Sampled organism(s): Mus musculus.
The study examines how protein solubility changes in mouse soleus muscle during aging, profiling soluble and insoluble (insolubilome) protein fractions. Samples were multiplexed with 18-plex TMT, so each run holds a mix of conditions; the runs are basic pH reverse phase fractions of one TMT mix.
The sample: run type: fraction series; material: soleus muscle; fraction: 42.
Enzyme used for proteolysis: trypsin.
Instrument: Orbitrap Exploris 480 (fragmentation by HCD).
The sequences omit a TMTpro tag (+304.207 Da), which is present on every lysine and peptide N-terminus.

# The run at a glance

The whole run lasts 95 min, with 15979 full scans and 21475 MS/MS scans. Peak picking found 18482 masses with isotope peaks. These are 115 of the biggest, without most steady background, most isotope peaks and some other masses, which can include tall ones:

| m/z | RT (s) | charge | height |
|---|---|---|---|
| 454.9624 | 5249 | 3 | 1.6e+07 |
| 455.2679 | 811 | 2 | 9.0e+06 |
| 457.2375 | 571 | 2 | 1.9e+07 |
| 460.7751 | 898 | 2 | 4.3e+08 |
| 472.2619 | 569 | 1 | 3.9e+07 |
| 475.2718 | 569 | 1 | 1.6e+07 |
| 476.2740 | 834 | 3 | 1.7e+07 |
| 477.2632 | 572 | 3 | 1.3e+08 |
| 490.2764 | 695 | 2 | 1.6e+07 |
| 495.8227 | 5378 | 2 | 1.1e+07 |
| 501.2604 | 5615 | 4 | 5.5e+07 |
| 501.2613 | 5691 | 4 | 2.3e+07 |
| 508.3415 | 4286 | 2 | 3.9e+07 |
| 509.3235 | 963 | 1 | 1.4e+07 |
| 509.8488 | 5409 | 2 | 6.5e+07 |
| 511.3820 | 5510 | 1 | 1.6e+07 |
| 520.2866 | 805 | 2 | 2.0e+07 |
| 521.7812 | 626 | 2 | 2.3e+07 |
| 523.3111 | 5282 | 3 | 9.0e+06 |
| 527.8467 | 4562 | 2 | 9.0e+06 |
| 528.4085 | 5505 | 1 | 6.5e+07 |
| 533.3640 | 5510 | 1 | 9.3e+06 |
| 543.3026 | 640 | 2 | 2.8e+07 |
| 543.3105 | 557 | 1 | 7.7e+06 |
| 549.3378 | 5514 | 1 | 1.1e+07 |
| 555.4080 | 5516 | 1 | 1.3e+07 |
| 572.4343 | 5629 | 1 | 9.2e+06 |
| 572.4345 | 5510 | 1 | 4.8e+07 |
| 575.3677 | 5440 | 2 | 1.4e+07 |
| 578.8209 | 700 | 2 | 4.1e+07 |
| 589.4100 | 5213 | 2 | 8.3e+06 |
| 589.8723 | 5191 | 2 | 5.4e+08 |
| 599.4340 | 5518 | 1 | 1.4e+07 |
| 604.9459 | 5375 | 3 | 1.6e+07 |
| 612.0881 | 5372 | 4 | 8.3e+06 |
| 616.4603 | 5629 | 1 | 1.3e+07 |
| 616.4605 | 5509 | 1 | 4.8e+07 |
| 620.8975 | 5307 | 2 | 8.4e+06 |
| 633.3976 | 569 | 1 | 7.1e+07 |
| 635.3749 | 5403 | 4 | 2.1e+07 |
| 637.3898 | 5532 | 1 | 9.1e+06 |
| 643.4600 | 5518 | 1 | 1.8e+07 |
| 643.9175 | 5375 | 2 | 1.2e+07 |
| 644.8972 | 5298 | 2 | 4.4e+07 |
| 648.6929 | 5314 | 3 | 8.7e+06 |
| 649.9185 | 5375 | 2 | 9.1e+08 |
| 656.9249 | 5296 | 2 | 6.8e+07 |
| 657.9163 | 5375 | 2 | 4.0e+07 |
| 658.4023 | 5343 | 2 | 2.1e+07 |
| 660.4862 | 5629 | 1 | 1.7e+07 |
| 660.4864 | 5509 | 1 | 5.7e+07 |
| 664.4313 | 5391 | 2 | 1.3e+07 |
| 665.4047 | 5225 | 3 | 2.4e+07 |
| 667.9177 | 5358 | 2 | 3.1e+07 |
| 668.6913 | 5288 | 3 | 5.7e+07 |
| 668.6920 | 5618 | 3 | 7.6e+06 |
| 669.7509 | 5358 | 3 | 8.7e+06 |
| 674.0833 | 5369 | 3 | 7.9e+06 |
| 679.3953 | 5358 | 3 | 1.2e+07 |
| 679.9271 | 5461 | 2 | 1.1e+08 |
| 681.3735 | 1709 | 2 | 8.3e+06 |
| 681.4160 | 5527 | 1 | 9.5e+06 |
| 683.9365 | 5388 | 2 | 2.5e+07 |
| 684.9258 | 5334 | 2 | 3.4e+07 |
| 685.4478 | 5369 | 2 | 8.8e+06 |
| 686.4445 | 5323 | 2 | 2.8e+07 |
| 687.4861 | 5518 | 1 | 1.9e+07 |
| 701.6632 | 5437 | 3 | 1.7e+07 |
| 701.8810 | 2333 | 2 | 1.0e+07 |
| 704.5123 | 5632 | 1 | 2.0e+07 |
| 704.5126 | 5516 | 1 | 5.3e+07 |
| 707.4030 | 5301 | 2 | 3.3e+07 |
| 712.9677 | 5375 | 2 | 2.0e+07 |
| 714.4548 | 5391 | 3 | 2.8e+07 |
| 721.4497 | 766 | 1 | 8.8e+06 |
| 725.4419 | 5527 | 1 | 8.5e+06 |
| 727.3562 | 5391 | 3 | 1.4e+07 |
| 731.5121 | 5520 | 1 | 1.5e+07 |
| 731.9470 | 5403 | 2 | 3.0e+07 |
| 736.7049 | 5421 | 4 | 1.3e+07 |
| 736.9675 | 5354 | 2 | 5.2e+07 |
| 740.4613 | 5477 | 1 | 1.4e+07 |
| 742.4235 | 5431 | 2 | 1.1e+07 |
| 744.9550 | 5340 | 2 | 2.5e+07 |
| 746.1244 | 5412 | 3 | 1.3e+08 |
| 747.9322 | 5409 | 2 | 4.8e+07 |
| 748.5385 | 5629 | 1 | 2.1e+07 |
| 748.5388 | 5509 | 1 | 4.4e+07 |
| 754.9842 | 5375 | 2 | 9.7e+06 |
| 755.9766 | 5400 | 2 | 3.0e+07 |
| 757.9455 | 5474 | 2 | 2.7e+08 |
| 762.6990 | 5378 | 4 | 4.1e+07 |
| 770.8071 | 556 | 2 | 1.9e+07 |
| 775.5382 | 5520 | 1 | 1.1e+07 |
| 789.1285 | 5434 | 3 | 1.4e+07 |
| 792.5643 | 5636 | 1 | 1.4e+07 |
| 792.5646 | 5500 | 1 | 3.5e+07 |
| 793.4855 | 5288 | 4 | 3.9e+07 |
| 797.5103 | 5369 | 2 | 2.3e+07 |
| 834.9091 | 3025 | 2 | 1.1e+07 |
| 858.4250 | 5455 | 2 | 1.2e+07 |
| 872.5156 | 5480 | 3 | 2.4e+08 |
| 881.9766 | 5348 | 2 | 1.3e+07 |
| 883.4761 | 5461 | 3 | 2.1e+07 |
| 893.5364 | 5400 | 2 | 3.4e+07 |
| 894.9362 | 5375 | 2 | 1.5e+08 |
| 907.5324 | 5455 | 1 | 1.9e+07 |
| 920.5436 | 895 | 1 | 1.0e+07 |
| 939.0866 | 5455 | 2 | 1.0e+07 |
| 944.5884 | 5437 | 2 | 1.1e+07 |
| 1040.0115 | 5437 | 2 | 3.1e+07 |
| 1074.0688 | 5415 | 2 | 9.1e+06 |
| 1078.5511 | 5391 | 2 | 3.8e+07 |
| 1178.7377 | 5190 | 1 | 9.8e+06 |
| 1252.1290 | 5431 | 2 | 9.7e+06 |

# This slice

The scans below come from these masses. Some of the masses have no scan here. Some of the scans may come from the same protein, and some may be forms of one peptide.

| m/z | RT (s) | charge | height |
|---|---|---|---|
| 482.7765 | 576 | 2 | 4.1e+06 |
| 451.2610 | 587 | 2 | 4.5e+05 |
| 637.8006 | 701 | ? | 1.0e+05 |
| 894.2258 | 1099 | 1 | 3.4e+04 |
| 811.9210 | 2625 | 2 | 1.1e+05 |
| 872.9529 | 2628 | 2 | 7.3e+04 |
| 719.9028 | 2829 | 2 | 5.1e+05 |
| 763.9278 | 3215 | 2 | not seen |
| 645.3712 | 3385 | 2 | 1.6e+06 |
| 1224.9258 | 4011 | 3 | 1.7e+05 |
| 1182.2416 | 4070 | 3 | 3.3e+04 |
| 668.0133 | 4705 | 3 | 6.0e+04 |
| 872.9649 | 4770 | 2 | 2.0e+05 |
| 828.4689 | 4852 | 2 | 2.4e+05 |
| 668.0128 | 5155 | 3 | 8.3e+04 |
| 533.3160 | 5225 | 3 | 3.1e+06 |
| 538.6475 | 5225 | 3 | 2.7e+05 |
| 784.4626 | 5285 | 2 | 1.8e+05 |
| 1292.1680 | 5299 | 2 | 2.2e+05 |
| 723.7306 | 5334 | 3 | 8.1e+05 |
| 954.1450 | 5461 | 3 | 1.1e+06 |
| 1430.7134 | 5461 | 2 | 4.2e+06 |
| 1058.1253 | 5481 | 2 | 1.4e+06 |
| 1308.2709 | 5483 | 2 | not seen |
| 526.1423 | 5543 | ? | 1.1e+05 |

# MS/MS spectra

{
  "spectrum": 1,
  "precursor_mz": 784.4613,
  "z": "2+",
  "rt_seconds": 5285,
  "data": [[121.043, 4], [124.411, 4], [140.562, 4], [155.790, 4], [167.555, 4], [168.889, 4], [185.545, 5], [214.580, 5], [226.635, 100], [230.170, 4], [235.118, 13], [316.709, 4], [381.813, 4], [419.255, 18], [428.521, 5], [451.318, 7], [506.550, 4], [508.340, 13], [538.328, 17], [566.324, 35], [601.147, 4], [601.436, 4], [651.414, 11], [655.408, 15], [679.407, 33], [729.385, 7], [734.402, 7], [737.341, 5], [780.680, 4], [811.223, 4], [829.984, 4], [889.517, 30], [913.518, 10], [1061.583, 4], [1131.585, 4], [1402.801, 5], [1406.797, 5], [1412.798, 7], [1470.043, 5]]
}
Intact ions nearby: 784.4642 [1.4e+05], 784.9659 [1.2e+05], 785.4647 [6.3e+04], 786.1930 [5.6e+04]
Leading candidate: NFLPHFGK (0.99)
From: AMP deaminase 1 (Ampd1, Q3V1D3)
Identified fragments: 235.12 int PH; 419.26 b1; 451.32 y1; 508.34 y2; 538.33 a2; 566.32 b2; 651.41 a3; 655.41 y3; 679.41 b3; 889.52 y5; 913.52 b5

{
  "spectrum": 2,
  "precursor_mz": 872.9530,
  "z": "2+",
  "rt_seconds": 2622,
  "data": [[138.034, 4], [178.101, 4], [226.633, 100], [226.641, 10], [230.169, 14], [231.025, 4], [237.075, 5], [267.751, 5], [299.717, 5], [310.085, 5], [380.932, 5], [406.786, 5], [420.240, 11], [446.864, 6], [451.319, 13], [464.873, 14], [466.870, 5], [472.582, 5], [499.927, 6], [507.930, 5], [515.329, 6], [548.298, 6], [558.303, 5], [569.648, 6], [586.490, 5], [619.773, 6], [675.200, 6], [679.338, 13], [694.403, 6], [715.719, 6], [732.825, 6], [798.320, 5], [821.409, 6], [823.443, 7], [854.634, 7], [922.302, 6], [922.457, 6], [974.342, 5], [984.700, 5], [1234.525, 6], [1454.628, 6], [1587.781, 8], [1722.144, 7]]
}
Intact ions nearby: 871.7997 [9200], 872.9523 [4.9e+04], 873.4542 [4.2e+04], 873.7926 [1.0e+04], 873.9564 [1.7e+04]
Leading candidate: DQMAATEQDK (0.99)
From: Sarcoplasmic/endoplasmic reticulum calcium ATPase 1 (Atp2a1, Q8R429)
Identified fragments: 420.24 b1; 451.32 y1; 548.30 b2; 679.34 b3; 694.40 y3; 821.41 b5; 823.44 y4; 922.46 b6

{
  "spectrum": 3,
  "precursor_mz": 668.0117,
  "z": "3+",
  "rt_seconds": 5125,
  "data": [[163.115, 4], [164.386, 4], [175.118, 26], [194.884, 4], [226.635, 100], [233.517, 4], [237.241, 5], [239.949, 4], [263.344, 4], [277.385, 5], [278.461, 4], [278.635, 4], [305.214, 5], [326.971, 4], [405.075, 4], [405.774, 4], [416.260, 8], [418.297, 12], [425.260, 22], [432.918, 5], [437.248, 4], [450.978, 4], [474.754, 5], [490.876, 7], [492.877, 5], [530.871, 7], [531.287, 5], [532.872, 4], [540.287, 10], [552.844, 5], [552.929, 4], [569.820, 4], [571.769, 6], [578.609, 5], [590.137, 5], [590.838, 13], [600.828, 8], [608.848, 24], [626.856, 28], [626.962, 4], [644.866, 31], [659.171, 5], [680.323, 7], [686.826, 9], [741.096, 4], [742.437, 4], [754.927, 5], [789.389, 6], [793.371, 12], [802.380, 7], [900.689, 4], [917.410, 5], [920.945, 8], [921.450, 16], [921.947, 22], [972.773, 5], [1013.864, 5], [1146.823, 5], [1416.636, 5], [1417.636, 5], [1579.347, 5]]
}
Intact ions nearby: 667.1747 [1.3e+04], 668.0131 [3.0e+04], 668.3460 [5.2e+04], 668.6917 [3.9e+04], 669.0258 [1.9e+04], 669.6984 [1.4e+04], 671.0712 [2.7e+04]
Leading candidate: IPEGERVDFDDIHR (0.90)
From: Troponin T, slow skeletal muscle (Tnnt1, O88346)
Identified fragments: 175.12 y1; 305.21 cleaved tag; 418.30 b1; 425.26 y3; 540.29 y4; 600.83 b8++; 789.39 b11++; 802.38 y6; 917.41 y7

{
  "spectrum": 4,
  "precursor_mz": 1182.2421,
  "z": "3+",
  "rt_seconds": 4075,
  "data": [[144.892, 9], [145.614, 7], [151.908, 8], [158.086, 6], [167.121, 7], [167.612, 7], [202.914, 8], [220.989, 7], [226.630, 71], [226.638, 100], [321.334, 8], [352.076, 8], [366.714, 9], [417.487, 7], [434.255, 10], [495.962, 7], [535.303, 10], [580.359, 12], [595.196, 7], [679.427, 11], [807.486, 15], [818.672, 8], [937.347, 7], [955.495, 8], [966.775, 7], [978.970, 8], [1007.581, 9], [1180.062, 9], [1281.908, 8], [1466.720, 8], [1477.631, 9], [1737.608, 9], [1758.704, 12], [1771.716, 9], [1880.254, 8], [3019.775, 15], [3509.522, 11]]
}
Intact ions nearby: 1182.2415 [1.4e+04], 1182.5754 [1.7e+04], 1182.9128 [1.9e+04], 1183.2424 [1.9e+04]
Leading candidate: ETPWHGQGQDQGQGPSQESAAEQGAVEK (0.60)
From: Synaptophysin-like protein 2 (Sypl2, O89104), if the peptide is right
Identified fragments: 434.26 b1; 535.30 b2; 580.36 y2; 679.43 y3; 807.49 y5; 955.50 b5

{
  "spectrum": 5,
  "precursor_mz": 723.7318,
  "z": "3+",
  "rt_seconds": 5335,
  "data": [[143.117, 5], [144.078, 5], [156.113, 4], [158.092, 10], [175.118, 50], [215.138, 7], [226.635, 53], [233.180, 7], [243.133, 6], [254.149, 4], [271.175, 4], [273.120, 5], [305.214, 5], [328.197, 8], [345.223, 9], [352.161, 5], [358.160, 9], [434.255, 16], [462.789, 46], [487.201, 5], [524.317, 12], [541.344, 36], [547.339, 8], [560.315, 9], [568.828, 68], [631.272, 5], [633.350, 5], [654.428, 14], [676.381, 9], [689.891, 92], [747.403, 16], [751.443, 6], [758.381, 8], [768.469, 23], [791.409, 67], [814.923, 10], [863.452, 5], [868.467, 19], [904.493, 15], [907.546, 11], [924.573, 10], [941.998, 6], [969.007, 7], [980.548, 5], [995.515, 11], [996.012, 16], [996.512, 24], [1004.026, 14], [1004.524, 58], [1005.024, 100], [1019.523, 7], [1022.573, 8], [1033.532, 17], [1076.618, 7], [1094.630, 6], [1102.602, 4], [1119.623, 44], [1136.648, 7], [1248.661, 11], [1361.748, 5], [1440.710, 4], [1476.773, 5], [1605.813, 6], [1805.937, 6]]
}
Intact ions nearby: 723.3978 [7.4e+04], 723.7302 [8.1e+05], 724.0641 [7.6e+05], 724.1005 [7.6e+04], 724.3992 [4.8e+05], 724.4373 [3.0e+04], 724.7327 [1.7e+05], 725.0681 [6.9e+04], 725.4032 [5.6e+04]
Leading candidate: ELEDIEPDRNLPVGLR (0.99)
From: Leiomodin-2 (Lmod2, Q3UHZ5)
Identified fragments: 158.09 y1-NH3; 175.12 y1; 215.14 int LE-CO; 243.13 int LE; 254.15 int PVG; 271.18 y5++; 305.21 cleaved tag; 328.20 y3-NH3; 345.22 y3; 358.16 int LED; 434.26 b1; 462.79 y8++; 487.20 int EDIE; 524.32 y5-NH3; 541.34 y5; 547.34 b2; 560.32 y10-NH3++; 568.83 y10++; 633.35 y11++; 654.43 y6; 676.38 b3; 689.89 y12++; 747.40 y13++; 751.44 y7-NH3; 758.38 b10++; 768.47 y7; 791.41 b4; 814.92 b11++; 863.45 b12++; 868.47 y15++; 904.49 b5; 907.55 y8-NH3; 924.57 y8; 1022.57 y9-NH3; 1033.53 b6; 1119.62 y10-NH3; 1136.65 y10; 1248.66 y11-NH3; 1361.75 y12-NH3; 1476.77 y13-NH3; 1605.81 y14-NH3

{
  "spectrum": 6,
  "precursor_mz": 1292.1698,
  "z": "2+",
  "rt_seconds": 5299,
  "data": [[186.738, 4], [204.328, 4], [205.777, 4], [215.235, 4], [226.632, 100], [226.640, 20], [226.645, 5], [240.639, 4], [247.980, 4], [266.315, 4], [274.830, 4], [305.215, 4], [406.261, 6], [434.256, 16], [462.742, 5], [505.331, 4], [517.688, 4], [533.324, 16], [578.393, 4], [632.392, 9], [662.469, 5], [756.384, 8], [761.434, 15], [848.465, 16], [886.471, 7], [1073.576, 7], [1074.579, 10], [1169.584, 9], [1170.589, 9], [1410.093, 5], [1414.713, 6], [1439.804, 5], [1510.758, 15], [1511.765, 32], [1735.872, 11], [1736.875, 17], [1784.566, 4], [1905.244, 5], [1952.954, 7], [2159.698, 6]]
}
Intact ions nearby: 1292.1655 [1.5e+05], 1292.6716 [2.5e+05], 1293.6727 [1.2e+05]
Leading candidate: EVVESPQPPFPGETPQSGLQR (0.99)
From: SH3 and cysteine-rich domain-containing protein 3 (Stac3, Q8BZ71)
Identified fragments: 305.22 cleaved tag; 406.26 a1; 434.26 b1; 505.33 a2; 533.32 b2; 632.39 b3; 761.43 b4; 848.47 b5; 886.47 y8; 1073.58 b7; 1169.58 y11; 1170.59 y11 iso1; 1510.76 y14; 1735.87 y16; 1736.88 y16 iso1

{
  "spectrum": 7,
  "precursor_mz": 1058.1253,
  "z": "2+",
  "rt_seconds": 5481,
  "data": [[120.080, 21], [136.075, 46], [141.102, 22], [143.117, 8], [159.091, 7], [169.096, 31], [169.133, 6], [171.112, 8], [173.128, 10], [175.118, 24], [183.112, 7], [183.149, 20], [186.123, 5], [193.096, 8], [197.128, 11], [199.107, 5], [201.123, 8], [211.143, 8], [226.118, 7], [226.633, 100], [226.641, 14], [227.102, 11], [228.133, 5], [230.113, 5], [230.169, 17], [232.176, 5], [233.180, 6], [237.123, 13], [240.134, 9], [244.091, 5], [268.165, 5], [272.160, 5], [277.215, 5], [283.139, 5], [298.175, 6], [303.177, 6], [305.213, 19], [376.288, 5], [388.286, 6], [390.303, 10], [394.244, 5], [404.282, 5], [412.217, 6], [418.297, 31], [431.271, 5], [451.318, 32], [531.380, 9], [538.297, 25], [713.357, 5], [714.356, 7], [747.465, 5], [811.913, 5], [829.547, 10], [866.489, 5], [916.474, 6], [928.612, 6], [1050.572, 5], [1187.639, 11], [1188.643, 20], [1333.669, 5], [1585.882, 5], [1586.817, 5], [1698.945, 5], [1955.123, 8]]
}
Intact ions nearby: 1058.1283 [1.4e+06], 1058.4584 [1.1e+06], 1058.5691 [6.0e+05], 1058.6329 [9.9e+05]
Leading candidate: LLLQGVPPNIIDSYLR (0.90)
From: Myosin-binding protein C, slow-type (Mybpc1, A0A571BEN1)
Identified fragments: 136.08 Imm-Y; 175.12 y1; 305.21 cleaved tag; 390.30 a1; 418.30 b1; 531.38 b2; 538.30 y4; 829.55 b5; 928.61 b6; 1187.64 y10

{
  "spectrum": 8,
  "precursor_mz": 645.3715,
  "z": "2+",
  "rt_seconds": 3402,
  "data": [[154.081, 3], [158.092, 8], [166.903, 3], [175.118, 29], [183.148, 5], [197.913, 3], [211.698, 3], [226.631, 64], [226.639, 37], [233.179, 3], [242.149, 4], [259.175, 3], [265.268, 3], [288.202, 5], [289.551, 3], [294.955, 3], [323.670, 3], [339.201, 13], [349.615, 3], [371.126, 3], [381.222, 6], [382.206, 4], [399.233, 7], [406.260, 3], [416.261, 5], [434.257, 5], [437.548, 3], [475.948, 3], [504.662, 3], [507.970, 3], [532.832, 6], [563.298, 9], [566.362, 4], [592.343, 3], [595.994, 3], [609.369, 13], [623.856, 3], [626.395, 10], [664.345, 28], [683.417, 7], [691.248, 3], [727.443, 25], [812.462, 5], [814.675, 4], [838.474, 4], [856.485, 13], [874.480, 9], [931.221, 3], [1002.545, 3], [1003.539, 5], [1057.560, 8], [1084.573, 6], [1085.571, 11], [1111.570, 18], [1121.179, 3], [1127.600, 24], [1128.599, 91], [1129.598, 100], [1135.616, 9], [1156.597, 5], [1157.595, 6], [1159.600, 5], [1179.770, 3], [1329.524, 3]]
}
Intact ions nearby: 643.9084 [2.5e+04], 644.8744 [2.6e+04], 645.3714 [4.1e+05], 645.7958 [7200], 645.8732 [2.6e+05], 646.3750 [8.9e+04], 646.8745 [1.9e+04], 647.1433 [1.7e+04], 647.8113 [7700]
Leading candidate: EETPIQLR (0.99)
From: Telethonin (Tcap, O70548)
Identified fragments: 158.09 y1-NH3; 175.12 y1; 288.20 y2; 339.20 int PIQ; 399.23 y3-NH3; 406.26 a1; 416.26 y3; 434.26 b1; 563.30 b2; 609.37 y5-NH3; 626.40 y5; 664.35 b3; 727.44 y6; 838.47 y7-H2O; 856.49 y7; 874.48 b5; 1002.55 b6

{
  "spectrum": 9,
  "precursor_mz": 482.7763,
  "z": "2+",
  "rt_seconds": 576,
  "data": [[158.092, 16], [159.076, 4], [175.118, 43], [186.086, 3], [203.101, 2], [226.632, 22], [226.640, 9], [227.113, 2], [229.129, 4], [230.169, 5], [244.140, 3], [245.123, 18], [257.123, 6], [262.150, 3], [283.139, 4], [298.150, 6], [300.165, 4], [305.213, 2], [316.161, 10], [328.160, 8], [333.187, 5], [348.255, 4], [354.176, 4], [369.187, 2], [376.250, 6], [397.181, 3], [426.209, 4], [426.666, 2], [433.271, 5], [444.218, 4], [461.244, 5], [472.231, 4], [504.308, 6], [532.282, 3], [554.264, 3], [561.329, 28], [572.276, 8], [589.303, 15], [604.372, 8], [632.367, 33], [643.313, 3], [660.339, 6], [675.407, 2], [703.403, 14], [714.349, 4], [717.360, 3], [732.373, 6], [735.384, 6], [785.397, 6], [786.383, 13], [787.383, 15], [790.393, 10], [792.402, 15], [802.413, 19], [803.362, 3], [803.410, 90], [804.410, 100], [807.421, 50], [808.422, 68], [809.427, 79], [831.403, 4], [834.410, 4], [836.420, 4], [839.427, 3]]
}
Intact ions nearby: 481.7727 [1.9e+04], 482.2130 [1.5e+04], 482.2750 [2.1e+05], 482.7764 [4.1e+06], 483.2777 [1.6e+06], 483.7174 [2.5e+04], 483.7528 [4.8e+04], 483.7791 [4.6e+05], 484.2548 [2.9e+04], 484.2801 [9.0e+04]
Leading candidate: AGAGAASR (0.99)
From: Nebulin-related-anchoring protein (Nrap, Q80XB4)
Identified fragments: 158.09 y1-NH3; 175.12 y1; 186.09 int GAG; 244.14 y2-H2O; 245.12 y2-NH3; 257.12 int GAGA; 262.15 y2; 305.21 cleaved tag; 316.16 y3-NH3; 333.19 y3; 348.26 a1; 376.25 b1; 433.27 b2; 444.22 y5-NH3; 461.24 y5; 504.31 b3; 532.28 y6; 561.33 b4; 572.28 y7-NH3; 589.30 y7; 604.37 a5; 632.37 b5; 675.41 a6; 703.40 b6

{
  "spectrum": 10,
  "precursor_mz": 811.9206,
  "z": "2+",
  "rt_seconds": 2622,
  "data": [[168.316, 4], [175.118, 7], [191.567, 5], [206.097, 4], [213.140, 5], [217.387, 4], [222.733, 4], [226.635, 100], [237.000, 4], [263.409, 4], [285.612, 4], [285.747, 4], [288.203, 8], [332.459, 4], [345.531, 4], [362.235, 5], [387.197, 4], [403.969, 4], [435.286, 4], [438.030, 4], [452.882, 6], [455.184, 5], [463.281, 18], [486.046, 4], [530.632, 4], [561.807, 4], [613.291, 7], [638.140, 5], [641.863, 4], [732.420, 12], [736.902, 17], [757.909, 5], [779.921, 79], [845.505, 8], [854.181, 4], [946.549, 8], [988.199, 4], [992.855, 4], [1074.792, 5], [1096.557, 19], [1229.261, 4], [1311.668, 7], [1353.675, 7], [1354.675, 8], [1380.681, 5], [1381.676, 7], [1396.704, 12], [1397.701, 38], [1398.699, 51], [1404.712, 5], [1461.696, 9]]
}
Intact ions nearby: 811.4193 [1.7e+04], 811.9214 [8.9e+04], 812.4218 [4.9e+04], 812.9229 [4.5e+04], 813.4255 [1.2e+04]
Leading candidate: GTPTAITPEM[Oxidation]ER (0.90)
From: Nebulin (Neb, A0A571BF58)
Identified fragments: 175.12 y1; 362.24 b1; 387.20 y3-CH4SO; 435.29 a2; 463.28 b2; 613.29 y5-CH4SO; 732.42 b5; 779.92 p-CH4SO++; 845.51 b6; 946.55 b7; 1096.56 y10-CH4SO

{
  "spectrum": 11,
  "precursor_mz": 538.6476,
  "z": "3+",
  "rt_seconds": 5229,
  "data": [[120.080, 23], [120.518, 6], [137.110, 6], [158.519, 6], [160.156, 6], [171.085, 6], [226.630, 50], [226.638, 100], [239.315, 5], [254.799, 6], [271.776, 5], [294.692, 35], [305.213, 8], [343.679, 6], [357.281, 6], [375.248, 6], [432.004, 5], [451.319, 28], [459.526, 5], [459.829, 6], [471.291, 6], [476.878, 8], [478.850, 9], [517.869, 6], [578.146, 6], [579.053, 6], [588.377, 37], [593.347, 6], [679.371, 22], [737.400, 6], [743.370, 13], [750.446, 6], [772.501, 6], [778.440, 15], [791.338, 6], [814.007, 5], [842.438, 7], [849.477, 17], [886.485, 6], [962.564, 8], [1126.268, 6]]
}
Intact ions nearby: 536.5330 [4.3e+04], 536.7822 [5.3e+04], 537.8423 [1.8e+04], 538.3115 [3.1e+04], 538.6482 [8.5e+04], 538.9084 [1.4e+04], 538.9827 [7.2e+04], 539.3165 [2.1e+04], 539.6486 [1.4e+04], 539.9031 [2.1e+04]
Leading candidate: SM[Oxidation]FGVAIHK (0.99)
From: Kelch-like protein 41 (Klhl41, A2AUC9)
Identified fragments: 120.08 Imm-F; 294.69 y2++; 305.21 cleaved tag; 451.32 y1; 588.38 y2; 679.37 b4-CH4SO; 743.37 b4; 772.50 y4; 778.44 b5-CH4SO; 842.44 b5; 849.48 b6-CH4SO; 962.56 b7-CH4SO

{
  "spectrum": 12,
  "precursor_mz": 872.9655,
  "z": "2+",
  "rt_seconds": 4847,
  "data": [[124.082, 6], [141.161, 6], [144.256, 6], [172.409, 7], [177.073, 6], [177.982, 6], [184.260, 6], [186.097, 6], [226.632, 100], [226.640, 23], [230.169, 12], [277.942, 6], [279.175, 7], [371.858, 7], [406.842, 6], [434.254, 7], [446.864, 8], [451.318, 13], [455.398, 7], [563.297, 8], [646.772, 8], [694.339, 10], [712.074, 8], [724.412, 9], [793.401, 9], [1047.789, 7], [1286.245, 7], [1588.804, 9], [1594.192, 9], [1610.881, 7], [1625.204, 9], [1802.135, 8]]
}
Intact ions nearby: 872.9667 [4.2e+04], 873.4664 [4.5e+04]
Leading candidate: EEMVLDDSAK (0.99)
From: Sarcoplasmic/endoplasmic reticulum calcium ATPase 1 (Atp2a1, Q8R429)
Identified fragments: 434.25 b1; 451.32 y1; 563.30 b2; 694.34 b3; 724.41 y4; 793.40 b4

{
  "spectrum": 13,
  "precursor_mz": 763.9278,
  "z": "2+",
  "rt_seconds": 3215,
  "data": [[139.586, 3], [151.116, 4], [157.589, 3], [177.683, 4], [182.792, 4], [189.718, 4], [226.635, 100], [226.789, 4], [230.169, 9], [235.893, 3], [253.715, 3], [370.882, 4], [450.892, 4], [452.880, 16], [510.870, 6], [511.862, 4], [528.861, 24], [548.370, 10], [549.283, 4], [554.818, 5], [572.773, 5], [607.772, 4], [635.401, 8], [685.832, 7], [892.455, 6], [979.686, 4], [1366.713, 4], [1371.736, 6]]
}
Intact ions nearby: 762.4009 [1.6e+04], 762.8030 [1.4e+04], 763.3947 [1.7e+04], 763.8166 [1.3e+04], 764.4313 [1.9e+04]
Leading candidate: DELTESPK (0.80)
From: SERPINE1 mRNA-binding protein 1 (Serbp1, Q9CY58), if the peptide is right
Identified fragments: 548.37 y2; 549.28 b2; 635.40 y3; 892.46 b5

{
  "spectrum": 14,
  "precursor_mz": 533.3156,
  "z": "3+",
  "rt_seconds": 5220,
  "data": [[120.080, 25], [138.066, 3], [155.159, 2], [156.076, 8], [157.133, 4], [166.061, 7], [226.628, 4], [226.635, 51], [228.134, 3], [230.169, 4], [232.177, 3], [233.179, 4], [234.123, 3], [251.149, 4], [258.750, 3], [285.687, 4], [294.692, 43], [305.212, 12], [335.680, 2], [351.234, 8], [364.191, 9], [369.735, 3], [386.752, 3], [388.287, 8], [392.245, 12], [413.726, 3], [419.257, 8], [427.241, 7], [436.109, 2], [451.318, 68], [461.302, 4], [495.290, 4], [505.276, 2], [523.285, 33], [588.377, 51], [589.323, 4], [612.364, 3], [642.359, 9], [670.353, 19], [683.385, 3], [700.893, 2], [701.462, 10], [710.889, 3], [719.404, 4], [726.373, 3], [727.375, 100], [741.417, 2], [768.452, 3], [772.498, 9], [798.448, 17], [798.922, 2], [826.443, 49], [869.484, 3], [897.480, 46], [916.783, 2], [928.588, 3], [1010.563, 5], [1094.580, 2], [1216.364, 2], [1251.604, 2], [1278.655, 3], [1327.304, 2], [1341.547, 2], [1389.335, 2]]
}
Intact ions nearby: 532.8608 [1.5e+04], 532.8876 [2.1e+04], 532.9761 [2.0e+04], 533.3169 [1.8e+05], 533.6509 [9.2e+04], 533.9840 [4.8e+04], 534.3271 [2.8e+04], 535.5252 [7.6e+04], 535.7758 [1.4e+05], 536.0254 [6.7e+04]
Compared with scan 11, the neutral mass is about 16.00 Da lighter. The peaks in common include scan 11's y1, y2, y2++ and y4. Moved by the same mass: scan 11's b4 to 727.38, b5 to 826.44.
Leading candidate: SMFGVAIHK (0.99)
From: Kelch-like protein 41 (Klhl41, A2AUC9)
Identified fragments: 120.08 Imm-F; 228.13 int GVA; 251.15 int IH; 294.69 y2++; 305.21 cleaved tag; 351.23 y3++; 386.75 y4++; 392.25 b1; 451.32 y1; 495.29 a2; 505.28 b2-H2O; 523.29 b2; 588.38 y2; 642.36 a3; 670.35 b3; 701.46 y3; 727.38 b4; 772.50 y4; 798.45 a5; 826.44 b5; 869.48 a6; 897.48 b6; 928.59 y6; 1010.56 b7

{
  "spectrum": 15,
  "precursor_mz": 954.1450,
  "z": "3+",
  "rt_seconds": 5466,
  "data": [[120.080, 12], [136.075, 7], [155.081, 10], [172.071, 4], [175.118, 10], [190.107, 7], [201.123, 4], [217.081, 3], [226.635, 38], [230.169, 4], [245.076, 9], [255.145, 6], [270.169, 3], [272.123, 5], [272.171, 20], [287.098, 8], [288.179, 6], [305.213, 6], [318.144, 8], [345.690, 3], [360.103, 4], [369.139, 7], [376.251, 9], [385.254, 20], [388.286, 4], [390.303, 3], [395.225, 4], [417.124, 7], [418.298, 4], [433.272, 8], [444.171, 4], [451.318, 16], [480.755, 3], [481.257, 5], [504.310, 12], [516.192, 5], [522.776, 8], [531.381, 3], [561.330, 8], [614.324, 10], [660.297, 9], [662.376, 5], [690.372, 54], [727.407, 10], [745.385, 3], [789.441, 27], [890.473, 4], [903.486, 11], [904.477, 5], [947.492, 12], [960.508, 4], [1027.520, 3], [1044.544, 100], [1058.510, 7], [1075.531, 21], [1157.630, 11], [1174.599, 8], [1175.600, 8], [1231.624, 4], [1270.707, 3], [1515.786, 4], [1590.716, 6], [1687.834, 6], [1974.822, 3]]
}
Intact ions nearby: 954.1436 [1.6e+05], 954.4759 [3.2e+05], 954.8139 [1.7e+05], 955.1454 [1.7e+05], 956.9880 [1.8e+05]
Leading candidate: AGAGEVNGDVGDEDLLPGYLNDIPR (0.99)
From: Kelch-like protein 41 (Klhl41, A2AUC9)
Identified fragments: 136.08 Imm-Y; 155.08 int PG; 172.07 int NG; 175.12 y1; 217.08 int DE-CO; 245.08 int DE; 255.15 y2-NH3; 272.12 int GDV; 272.17 y2; 287.10 int NGD; 305.21 cleaved tag; 318.14 int PGY; 360.10 int DED; 376.25 b1; 385.25 y3; 417.12 int GDED; 433.27 b2; 504.31 b3; 522.78 y9++; 561.33 b4; 614.32 y5; 660.30 int PGYLND; 662.38 a5; 690.37 b5; 727.41 y6; 789.44 b6; 890.47 y7; 903.49 b7; 904.48 b7 iso1; 947.49 y8; 960.51 b8; 1027.52 y9-NH3; 1044.54 y9; 1058.51 b9-NH3; 1075.53 b9; 1157.63 y10; 1174.60 b10; 1175.60 b10 iso1; 1231.62 b11; 1270.71 y11; 1590.72 b14

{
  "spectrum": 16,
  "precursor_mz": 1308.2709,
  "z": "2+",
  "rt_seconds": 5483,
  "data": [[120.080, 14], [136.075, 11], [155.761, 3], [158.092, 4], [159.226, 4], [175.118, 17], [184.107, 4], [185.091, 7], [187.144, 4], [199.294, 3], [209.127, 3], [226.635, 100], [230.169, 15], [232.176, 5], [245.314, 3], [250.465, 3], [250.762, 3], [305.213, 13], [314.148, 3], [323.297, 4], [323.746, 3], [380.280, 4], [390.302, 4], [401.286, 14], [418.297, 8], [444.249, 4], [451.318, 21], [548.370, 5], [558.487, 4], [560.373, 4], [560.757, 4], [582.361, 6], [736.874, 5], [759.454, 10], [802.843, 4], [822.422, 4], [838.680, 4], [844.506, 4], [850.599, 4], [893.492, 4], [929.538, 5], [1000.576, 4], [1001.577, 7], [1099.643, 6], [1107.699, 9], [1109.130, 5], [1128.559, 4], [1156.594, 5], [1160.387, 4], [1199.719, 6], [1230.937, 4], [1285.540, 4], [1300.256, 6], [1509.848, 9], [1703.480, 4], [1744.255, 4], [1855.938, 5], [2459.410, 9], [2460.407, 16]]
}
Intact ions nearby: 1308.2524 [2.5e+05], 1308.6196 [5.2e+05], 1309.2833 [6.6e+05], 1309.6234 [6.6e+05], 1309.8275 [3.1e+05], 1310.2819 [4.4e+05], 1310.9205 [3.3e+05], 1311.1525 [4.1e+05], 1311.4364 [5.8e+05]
Leading candidate: LKQEYFVVAATLQDIIR (0.99)
From: Glycogen phosphorylase, muscle form (Pygm, Q9WUB3) (or a close relative)
Identified fragments: 120.08 Imm-F; 136.08 Imm-Y; 158.09 y1-NH3; 175.12 y1; 305.21 cleaved tag; 390.30 a1; 401.29 y3; 418.30 b1; 850.60 b2; 929.54 y8; 1000.58 y9; 1099.64 y10; 1107.70 b4

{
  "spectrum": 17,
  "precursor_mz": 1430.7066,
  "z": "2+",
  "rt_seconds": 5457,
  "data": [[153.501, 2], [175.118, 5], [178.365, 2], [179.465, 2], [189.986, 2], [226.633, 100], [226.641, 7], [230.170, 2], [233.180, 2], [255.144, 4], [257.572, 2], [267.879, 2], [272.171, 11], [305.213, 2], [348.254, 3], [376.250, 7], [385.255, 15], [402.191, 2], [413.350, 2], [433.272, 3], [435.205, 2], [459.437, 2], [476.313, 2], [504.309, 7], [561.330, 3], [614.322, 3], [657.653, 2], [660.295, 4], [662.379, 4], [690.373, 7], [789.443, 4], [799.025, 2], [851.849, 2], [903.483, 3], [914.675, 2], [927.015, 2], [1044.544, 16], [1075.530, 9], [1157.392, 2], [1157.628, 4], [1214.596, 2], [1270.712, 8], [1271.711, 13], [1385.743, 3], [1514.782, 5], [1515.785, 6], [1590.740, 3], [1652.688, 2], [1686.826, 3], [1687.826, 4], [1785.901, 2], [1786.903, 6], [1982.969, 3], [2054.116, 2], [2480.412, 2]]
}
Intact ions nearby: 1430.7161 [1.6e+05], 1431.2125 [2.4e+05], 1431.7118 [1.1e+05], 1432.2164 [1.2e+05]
The same neutral mass as scan 15, at another charge and at about the same time. The peaks in common include that scan's b9, y1, y2, y3, y5, y9, y10 and y11.
Leading candidate: AGAGEVNGDVGDEDLLPGYLNDIPR (0.99)
From: Kelch-like protein 41 (Klhl41, A2AUC9)
Identified fragments: 175.12 y1; 255.14 y2-NH3; 272.17 y2; 305.21 cleaved tag; 348.25 a1; 376.25 b1; 385.26 y3; 433.27 b2; 476.31 a3; 504.31 b3; 561.33 b4; 614.32 y5; 660.30 int PGYLND; 662.38 a5; 690.37 b5; 789.44 b6; 903.48 b7; 1044.54 y9; 1075.53 b9; 1157.63 y10; 1270.71 y11; 1385.74 y12; 1514.78 y13; 1515.79 y13 iso1; 1686.83 y15; 1687.83 y15 iso1; 1785.90 y16

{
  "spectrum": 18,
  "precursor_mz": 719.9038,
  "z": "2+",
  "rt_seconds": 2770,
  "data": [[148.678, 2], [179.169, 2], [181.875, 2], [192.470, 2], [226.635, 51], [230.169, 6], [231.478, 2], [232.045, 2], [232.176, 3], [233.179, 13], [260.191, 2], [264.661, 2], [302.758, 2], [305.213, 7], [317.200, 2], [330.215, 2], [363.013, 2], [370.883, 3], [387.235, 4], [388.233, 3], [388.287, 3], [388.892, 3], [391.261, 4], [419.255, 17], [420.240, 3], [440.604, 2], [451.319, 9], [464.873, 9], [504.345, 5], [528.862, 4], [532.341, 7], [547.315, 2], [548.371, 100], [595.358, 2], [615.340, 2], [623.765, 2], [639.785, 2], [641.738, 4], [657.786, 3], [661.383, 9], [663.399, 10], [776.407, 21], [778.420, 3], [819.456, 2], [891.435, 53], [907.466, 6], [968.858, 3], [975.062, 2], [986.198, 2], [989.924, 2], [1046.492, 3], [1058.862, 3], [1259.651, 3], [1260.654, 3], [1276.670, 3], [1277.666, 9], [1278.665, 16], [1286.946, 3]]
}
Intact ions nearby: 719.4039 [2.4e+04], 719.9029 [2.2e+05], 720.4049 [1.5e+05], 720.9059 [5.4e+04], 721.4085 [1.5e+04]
Leading candidate: NIEDDPK (0.99)
From: Nebulin (Neb, A0A571BF58)
Identified fragments: 305.21 cleaved tag; 391.26 a1; 419.26 b1; 451.32 y1; 504.35 a2; 532.34 b2; 548.37 y2; 661.38 b3; 663.40 y3; 776.41 b4; 778.42 y4; 891.44 b5; 907.47 y5

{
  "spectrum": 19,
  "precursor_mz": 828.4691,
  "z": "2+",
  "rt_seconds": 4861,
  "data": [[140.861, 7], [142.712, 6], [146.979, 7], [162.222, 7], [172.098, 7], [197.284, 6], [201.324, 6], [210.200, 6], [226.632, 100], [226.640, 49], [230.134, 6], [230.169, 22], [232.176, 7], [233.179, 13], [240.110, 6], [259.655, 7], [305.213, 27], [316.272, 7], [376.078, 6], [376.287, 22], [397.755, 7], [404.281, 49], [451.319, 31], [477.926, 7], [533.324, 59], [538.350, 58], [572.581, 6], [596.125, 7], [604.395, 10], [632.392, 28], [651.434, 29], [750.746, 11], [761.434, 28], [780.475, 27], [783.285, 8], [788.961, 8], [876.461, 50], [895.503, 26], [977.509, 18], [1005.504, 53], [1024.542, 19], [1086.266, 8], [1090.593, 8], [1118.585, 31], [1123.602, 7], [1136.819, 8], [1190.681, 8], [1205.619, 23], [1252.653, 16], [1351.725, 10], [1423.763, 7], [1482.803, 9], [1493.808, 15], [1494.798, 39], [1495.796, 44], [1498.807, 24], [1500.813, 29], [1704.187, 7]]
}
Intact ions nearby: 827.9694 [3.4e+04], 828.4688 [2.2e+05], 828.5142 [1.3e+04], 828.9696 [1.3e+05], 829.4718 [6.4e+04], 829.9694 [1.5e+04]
Leading candidate: VEVEDEISK (0.99)
From: Myomesin-3 (Myom3, A2ABU4)
Identified fragments: 305.21 cleaved tag; 376.29 a1; 404.28 b1; 451.32 y1; 533.32 b2; 538.35 y2; 604.40 a3; 632.39 b3; 651.43 y3; 761.43 b4; 780.48 y4; 876.46 b5; 895.50 y5; 977.51 a6; 1005.50 b6; 1024.54 y6; 1090.59 a7; 1118.59 b7; 1205.62 b8; 1252.65 y8

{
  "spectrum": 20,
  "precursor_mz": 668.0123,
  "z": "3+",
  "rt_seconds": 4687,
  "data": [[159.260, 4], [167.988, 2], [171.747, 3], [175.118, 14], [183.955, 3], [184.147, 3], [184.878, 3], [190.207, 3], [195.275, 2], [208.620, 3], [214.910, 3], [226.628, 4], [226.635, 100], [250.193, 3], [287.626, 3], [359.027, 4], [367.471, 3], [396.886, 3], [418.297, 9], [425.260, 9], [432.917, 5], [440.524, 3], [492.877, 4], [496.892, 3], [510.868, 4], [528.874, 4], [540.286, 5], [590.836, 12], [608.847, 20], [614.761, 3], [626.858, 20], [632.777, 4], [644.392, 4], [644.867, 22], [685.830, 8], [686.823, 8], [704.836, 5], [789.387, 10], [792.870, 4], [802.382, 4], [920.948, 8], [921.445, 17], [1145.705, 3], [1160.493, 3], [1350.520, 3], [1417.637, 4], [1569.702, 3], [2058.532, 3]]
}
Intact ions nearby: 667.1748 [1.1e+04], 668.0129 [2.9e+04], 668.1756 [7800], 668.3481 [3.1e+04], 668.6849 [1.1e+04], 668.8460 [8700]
The same precursor as scan 3, but 7 min earlier. The peaks in common include scan 3's b1, b11++, y1, y3, y4 and y6.
Leading candidate: IPEGERVDFDDIHR (0.90)
From: Troponin T, slow skeletal muscle (Tnnt1, O88346)
Identified fragments: 175.12 y1; 418.30 b1; 425.26 y3; 540.29 y4; 644.39 b3; 789.39 b11++; 792.87 y13++; 802.38 y6

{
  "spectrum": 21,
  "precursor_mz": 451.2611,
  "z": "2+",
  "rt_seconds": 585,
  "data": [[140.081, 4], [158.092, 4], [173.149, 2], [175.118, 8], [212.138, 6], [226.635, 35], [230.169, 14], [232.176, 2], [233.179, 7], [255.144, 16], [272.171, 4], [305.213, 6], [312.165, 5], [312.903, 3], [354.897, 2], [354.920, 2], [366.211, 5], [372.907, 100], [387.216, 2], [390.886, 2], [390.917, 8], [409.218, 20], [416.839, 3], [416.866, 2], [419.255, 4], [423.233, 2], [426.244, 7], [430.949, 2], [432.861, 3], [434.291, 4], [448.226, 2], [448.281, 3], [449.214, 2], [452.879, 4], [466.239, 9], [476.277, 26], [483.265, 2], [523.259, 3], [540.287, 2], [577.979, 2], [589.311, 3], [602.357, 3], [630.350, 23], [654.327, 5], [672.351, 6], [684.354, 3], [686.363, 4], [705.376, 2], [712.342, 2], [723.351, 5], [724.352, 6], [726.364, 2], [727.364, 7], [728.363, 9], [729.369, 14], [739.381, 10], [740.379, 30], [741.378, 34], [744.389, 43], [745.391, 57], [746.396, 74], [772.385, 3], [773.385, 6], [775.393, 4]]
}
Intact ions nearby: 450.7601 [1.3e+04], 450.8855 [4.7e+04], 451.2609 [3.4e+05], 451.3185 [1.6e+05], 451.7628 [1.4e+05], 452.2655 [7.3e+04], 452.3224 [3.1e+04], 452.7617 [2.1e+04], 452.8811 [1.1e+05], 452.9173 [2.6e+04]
Leading candidate: GGGPGPR (0.99)
From: Ras-related protein R-Ras (Rras, P10833) (or a close relative)
Identified fragments: 158.09 y1-NH3; 175.12 y1; 255.14 y2-NH3; 272.17 y2; 305.21 cleaved tag; 312.17 y3-NH3; 409.22 y4-NH3; 419.26 b2; 426.24 y4; 448.28 a3; 466.24 y5-NH3; 476.28 b3; 483.27 y5; 523.26 y6-NH3; 540.29 y6; 602.36 a5; 630.35 b5

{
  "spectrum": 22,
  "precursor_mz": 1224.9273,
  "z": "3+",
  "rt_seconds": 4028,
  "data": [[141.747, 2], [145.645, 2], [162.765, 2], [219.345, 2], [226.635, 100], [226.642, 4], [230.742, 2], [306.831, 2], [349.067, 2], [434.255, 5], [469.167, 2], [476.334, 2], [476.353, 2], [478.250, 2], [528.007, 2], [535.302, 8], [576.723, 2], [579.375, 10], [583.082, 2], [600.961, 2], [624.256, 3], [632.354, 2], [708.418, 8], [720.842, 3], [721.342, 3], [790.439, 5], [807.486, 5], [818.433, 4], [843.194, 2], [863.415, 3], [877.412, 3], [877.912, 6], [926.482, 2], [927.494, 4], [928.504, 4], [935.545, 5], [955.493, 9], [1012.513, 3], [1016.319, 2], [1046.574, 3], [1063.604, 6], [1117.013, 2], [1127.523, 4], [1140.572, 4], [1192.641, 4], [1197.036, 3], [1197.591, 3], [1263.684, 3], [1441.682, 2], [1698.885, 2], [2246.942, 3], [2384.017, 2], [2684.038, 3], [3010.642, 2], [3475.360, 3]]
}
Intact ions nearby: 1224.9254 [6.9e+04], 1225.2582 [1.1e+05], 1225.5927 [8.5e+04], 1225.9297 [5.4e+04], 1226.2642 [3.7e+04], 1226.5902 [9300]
Leading candidate: ETPWHGQGQDQGQGPSQESAAEQGAVEKQ (0.99)
From: Synaptophysin-like protein 2 (Sypl2, O89104)
Identified fragments: 434.26 b1; 478.25 b5++; 535.30 b2; 579.38 y2; 632.35 b3; 708.42 y3; 720.84 b10++; 721.34 b10++ iso1; 790.44 a4; 807.49 y4; 818.43 b4; 877.41 b13++; 877.91 b13++ iso1; 927.49 a5; 928.50 a5 iso1; 935.55 y6; 955.49 b5; 1012.51 b6; 1046.57 y7-NH3; 1063.60 y7; 1140.57 b7; 1192.64 y8; 1197.04 b20-NH3++; 1197.59 b8; 1263.68 y9

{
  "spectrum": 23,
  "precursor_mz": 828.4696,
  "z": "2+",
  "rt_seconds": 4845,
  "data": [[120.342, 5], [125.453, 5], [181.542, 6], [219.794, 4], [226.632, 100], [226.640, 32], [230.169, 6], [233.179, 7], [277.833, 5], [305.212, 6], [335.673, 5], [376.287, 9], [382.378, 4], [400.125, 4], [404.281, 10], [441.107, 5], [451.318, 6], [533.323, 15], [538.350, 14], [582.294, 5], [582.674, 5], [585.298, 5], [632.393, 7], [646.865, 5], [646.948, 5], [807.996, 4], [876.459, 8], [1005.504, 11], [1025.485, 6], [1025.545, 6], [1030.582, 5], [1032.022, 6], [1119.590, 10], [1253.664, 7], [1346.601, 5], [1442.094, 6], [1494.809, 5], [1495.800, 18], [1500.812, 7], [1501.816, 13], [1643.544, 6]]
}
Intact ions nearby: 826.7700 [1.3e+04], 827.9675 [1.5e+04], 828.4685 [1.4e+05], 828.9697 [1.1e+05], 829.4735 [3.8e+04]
Same precursor as scan 19 and at about the same time. Shared peaks include that scan's b1, b2, b3, b5, b6, y1 and y2.
Leading candidate: VEVEDEISK (0.99)
From: Myomesin-3 (Myom3, A2ABU4)
Identified fragments: 305.21 cleaved tag; 376.29 a1; 404.28 b1; 451.32 y1; 533.32 b2; 538.35 y2; 632.39 b3; 876.46 b5; 1005.50 b6

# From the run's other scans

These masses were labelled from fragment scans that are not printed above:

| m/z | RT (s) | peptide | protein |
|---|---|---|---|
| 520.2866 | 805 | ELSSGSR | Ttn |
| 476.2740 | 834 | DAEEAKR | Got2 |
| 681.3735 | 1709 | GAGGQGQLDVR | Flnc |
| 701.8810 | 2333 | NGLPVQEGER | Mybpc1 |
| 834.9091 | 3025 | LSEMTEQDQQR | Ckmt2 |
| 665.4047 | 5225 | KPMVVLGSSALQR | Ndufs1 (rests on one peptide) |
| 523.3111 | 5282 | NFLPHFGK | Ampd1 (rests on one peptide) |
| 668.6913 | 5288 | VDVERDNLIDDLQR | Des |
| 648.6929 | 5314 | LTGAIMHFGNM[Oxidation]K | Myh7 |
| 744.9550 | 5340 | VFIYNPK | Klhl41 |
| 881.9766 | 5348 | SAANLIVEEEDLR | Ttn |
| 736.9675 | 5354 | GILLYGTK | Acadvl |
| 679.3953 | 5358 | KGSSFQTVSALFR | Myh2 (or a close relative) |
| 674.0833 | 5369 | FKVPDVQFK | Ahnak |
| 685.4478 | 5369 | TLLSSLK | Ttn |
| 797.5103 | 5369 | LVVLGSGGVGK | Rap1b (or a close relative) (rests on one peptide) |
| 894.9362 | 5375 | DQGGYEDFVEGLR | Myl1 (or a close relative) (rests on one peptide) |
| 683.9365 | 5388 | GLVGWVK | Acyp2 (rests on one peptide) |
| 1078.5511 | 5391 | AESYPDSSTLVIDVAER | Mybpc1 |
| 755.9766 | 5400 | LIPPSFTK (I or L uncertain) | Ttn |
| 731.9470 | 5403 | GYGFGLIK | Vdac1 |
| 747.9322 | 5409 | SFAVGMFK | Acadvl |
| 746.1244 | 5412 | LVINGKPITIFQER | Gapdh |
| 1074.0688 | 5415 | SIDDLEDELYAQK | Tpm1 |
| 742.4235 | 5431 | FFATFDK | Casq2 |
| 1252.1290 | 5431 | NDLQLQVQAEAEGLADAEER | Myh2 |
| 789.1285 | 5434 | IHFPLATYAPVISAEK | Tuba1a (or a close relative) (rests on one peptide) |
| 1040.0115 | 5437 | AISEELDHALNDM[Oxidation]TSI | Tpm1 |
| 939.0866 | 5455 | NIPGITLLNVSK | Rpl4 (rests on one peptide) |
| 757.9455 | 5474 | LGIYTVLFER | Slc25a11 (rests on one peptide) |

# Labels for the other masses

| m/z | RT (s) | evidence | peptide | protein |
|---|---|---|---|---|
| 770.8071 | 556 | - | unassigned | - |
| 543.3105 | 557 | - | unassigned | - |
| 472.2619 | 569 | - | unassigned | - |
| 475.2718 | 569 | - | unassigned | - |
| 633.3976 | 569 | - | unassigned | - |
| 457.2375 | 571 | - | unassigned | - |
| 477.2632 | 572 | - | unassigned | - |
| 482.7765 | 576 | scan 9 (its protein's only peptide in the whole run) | AGAGAASR | Nrap (rests on one peptide) |
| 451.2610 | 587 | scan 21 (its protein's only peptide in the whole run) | GGGPGPR | Rras (or a close relative) (rests on one peptide) |
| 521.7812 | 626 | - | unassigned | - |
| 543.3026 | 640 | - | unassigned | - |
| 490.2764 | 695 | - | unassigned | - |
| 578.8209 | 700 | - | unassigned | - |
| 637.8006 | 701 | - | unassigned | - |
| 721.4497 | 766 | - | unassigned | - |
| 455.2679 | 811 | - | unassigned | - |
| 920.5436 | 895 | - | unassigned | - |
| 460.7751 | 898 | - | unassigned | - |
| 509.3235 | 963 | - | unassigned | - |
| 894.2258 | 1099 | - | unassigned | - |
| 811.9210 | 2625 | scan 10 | GTPTAITPEM[Oxidation]ER | Neb |
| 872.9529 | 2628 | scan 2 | DQMAATEQDK | Atp2a1 |
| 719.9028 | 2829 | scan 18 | NIEDDPK | Neb |
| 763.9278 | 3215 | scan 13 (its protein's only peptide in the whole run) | DELTESPK (uncertain) | Serbp1, if the peptide is right (rests on one peptide) |
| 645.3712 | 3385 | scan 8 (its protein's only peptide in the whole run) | EETPIQLR | Tcap (rests on one peptide) |
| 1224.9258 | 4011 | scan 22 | ETPWHGQGQDQGQGPSQESAAEQGAVEKQ | Sypl2 |
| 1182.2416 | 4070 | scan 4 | ETPWHGQGQDQGQGPSQESAAEQGAVEK (uncertain) | Sypl2, if the peptide is right |
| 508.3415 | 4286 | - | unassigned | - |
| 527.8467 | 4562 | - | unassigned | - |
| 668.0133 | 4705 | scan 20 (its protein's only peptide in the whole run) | IPEGERVDFDDIHR | Tnnt1 (rests on one peptide) |
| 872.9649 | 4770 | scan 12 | EEMVLDDSAK | Atp2a1 |
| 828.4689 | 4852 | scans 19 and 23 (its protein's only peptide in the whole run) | VEVEDEISK | Myom3 (rests on one peptide) |
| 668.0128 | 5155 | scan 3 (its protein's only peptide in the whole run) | IPEGERVDFDDIHR | Tnnt1 (rests on one peptide) |
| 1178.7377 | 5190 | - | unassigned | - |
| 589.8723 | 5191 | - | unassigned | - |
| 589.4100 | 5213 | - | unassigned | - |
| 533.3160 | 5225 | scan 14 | SMFGVAIHK | Klhl41 |
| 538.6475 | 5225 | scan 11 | SM[Oxidation]FGVAIHK | Klhl41 |
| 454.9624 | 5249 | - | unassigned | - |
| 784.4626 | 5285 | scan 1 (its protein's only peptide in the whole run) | NFLPHFGK | Ampd1 (rests on one peptide) |
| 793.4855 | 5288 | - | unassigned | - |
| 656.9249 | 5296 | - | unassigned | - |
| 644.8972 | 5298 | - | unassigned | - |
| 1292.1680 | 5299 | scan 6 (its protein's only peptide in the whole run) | EVVESPQPPFPGETPQSGLQR | Stac3 (rests on one peptide) |
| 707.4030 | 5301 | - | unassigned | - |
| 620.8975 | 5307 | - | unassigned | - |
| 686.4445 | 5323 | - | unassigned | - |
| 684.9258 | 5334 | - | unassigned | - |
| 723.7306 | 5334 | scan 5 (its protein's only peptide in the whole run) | ELEDIEPDRNLPVGLR | Lmod2 (rests on one peptide) |
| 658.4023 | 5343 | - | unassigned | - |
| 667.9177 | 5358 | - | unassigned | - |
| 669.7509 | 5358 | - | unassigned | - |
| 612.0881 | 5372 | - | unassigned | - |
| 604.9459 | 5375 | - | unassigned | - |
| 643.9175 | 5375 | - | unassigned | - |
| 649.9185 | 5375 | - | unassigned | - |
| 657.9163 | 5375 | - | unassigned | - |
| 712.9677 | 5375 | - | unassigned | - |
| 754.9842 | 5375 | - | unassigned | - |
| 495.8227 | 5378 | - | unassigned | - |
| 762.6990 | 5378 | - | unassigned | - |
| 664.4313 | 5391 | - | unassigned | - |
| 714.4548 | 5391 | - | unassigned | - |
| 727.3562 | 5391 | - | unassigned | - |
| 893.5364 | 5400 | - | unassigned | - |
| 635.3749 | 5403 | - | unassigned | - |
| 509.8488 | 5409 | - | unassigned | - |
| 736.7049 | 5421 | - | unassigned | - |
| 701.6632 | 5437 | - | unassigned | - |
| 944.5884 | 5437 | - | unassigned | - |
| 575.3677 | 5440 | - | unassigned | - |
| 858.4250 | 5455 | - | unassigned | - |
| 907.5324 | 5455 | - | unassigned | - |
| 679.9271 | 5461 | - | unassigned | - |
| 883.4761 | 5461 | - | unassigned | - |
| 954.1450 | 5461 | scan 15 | AGAGEVNGDVGDEDLLPGYLNDIPR | Klhl41 |
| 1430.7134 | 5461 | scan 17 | AGAGEVNGDVGDEDLLPGYLNDIPR | Klhl41 |
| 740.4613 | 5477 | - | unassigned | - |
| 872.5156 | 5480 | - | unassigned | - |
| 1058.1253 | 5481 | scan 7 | LLLQGVPPNIIDSYLR | Mybpc1 |
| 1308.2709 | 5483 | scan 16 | LKQEYFVVAATLQDIIR | Pygm (or a close relative) |
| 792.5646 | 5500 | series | probably an ethoxylated polymer, in a series 44.026 Da apart in neutral mass | - |
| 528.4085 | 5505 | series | probably an ethoxylated polymer, in a series 44.026 Da apart in neutral mass | - |
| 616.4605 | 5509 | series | probably an ethoxylated polymer, in a series 44.026 Da apart in neutral mass | - |
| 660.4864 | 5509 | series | probably an ethoxylated polymer, in a series 44.026 Da apart in neutral mass | - |
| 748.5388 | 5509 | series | probably an ethoxylated polymer, in a series 44.026 Da apart in neutral mass | - |
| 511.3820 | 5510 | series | probably an ethoxylated polymer, in a series 44.026 Da apart in neutral mass | - |
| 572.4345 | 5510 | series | probably an ethoxylated polymer, in a series 44.026 Da apart in neutral mass | - |
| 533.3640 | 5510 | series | probably an ethoxylated polymer, in a series 44.026 Da apart in neutral mass | - |
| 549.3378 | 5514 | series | probably an ethoxylated polymer, in a series 44.026 Da apart in neutral mass | - |
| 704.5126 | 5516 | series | probably an ethoxylated polymer, in a series 44.026 Da apart in neutral mass | - |
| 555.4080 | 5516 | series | probably an ethoxylated polymer, in a series 44.026 Da apart in neutral mass | - |
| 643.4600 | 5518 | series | probably an ethoxylated polymer, in a series 44.026 Da apart in neutral mass | - |
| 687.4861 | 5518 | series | probably an ethoxylated polymer, in a series 44.026 Da apart in neutral mass | - |
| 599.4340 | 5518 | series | probably an ethoxylated polymer, in a series 44.026 Da apart in neutral mass | - |
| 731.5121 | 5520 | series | probably an ethoxylated polymer, in a series 44.026 Da apart in neutral mass | - |
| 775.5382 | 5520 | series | probably an ethoxylated polymer, in a series 44.026 Da apart in neutral mass | - |
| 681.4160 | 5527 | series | probably an ethoxylated polymer, in a series 44.026 Da apart in neutral mass | - |
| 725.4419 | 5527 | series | probably an ethoxylated polymer, in a series 44.026 Da apart in neutral mass | - |
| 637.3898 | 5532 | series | probably an ethoxylated polymer, in a series 44.026 Da apart in neutral mass | - |
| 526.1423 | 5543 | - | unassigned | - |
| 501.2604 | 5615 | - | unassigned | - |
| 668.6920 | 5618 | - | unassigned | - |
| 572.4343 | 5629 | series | probably an ethoxylated polymer, in a series 44.026 Da apart in neutral mass | - |
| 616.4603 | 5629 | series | probably an ethoxylated polymer, in a series 44.026 Da apart in neutral mass | - |
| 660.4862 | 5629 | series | probably an ethoxylated polymer, in a series 44.026 Da apart in neutral mass | - |
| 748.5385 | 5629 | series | probably an ethoxylated polymer, in a series 44.026 Da apart in neutral mass | - |
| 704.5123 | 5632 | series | probably an ethoxylated polymer, in a series 44.026 Da apart in neutral mass | - |
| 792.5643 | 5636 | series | probably an ethoxylated polymer, in a series 44.026 Da apart in neutral mass | - |
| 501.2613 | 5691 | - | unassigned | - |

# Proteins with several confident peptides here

- Scans 2 and 12: 2 peptides of Sarcoplasmic/endoplasmic reticulum calcium ATPase 1 (Atp2a1, Q8R429). These scans cover residues 237-246 and 574-583 of its 994 residues.
- Scans 10 and 18: 2 peptides of Nebulin (Neb, A0A571BF58). These scans cover residues 3291-3297 and 7013-7024 of its 7523 residues.
- Scans 11, 14, 15 and 17: 2 peptides of Kelch-like protein 41 (Klhl41, A2AUC9). These scans cover residues 273-297 and 486-494 of its 606 residues.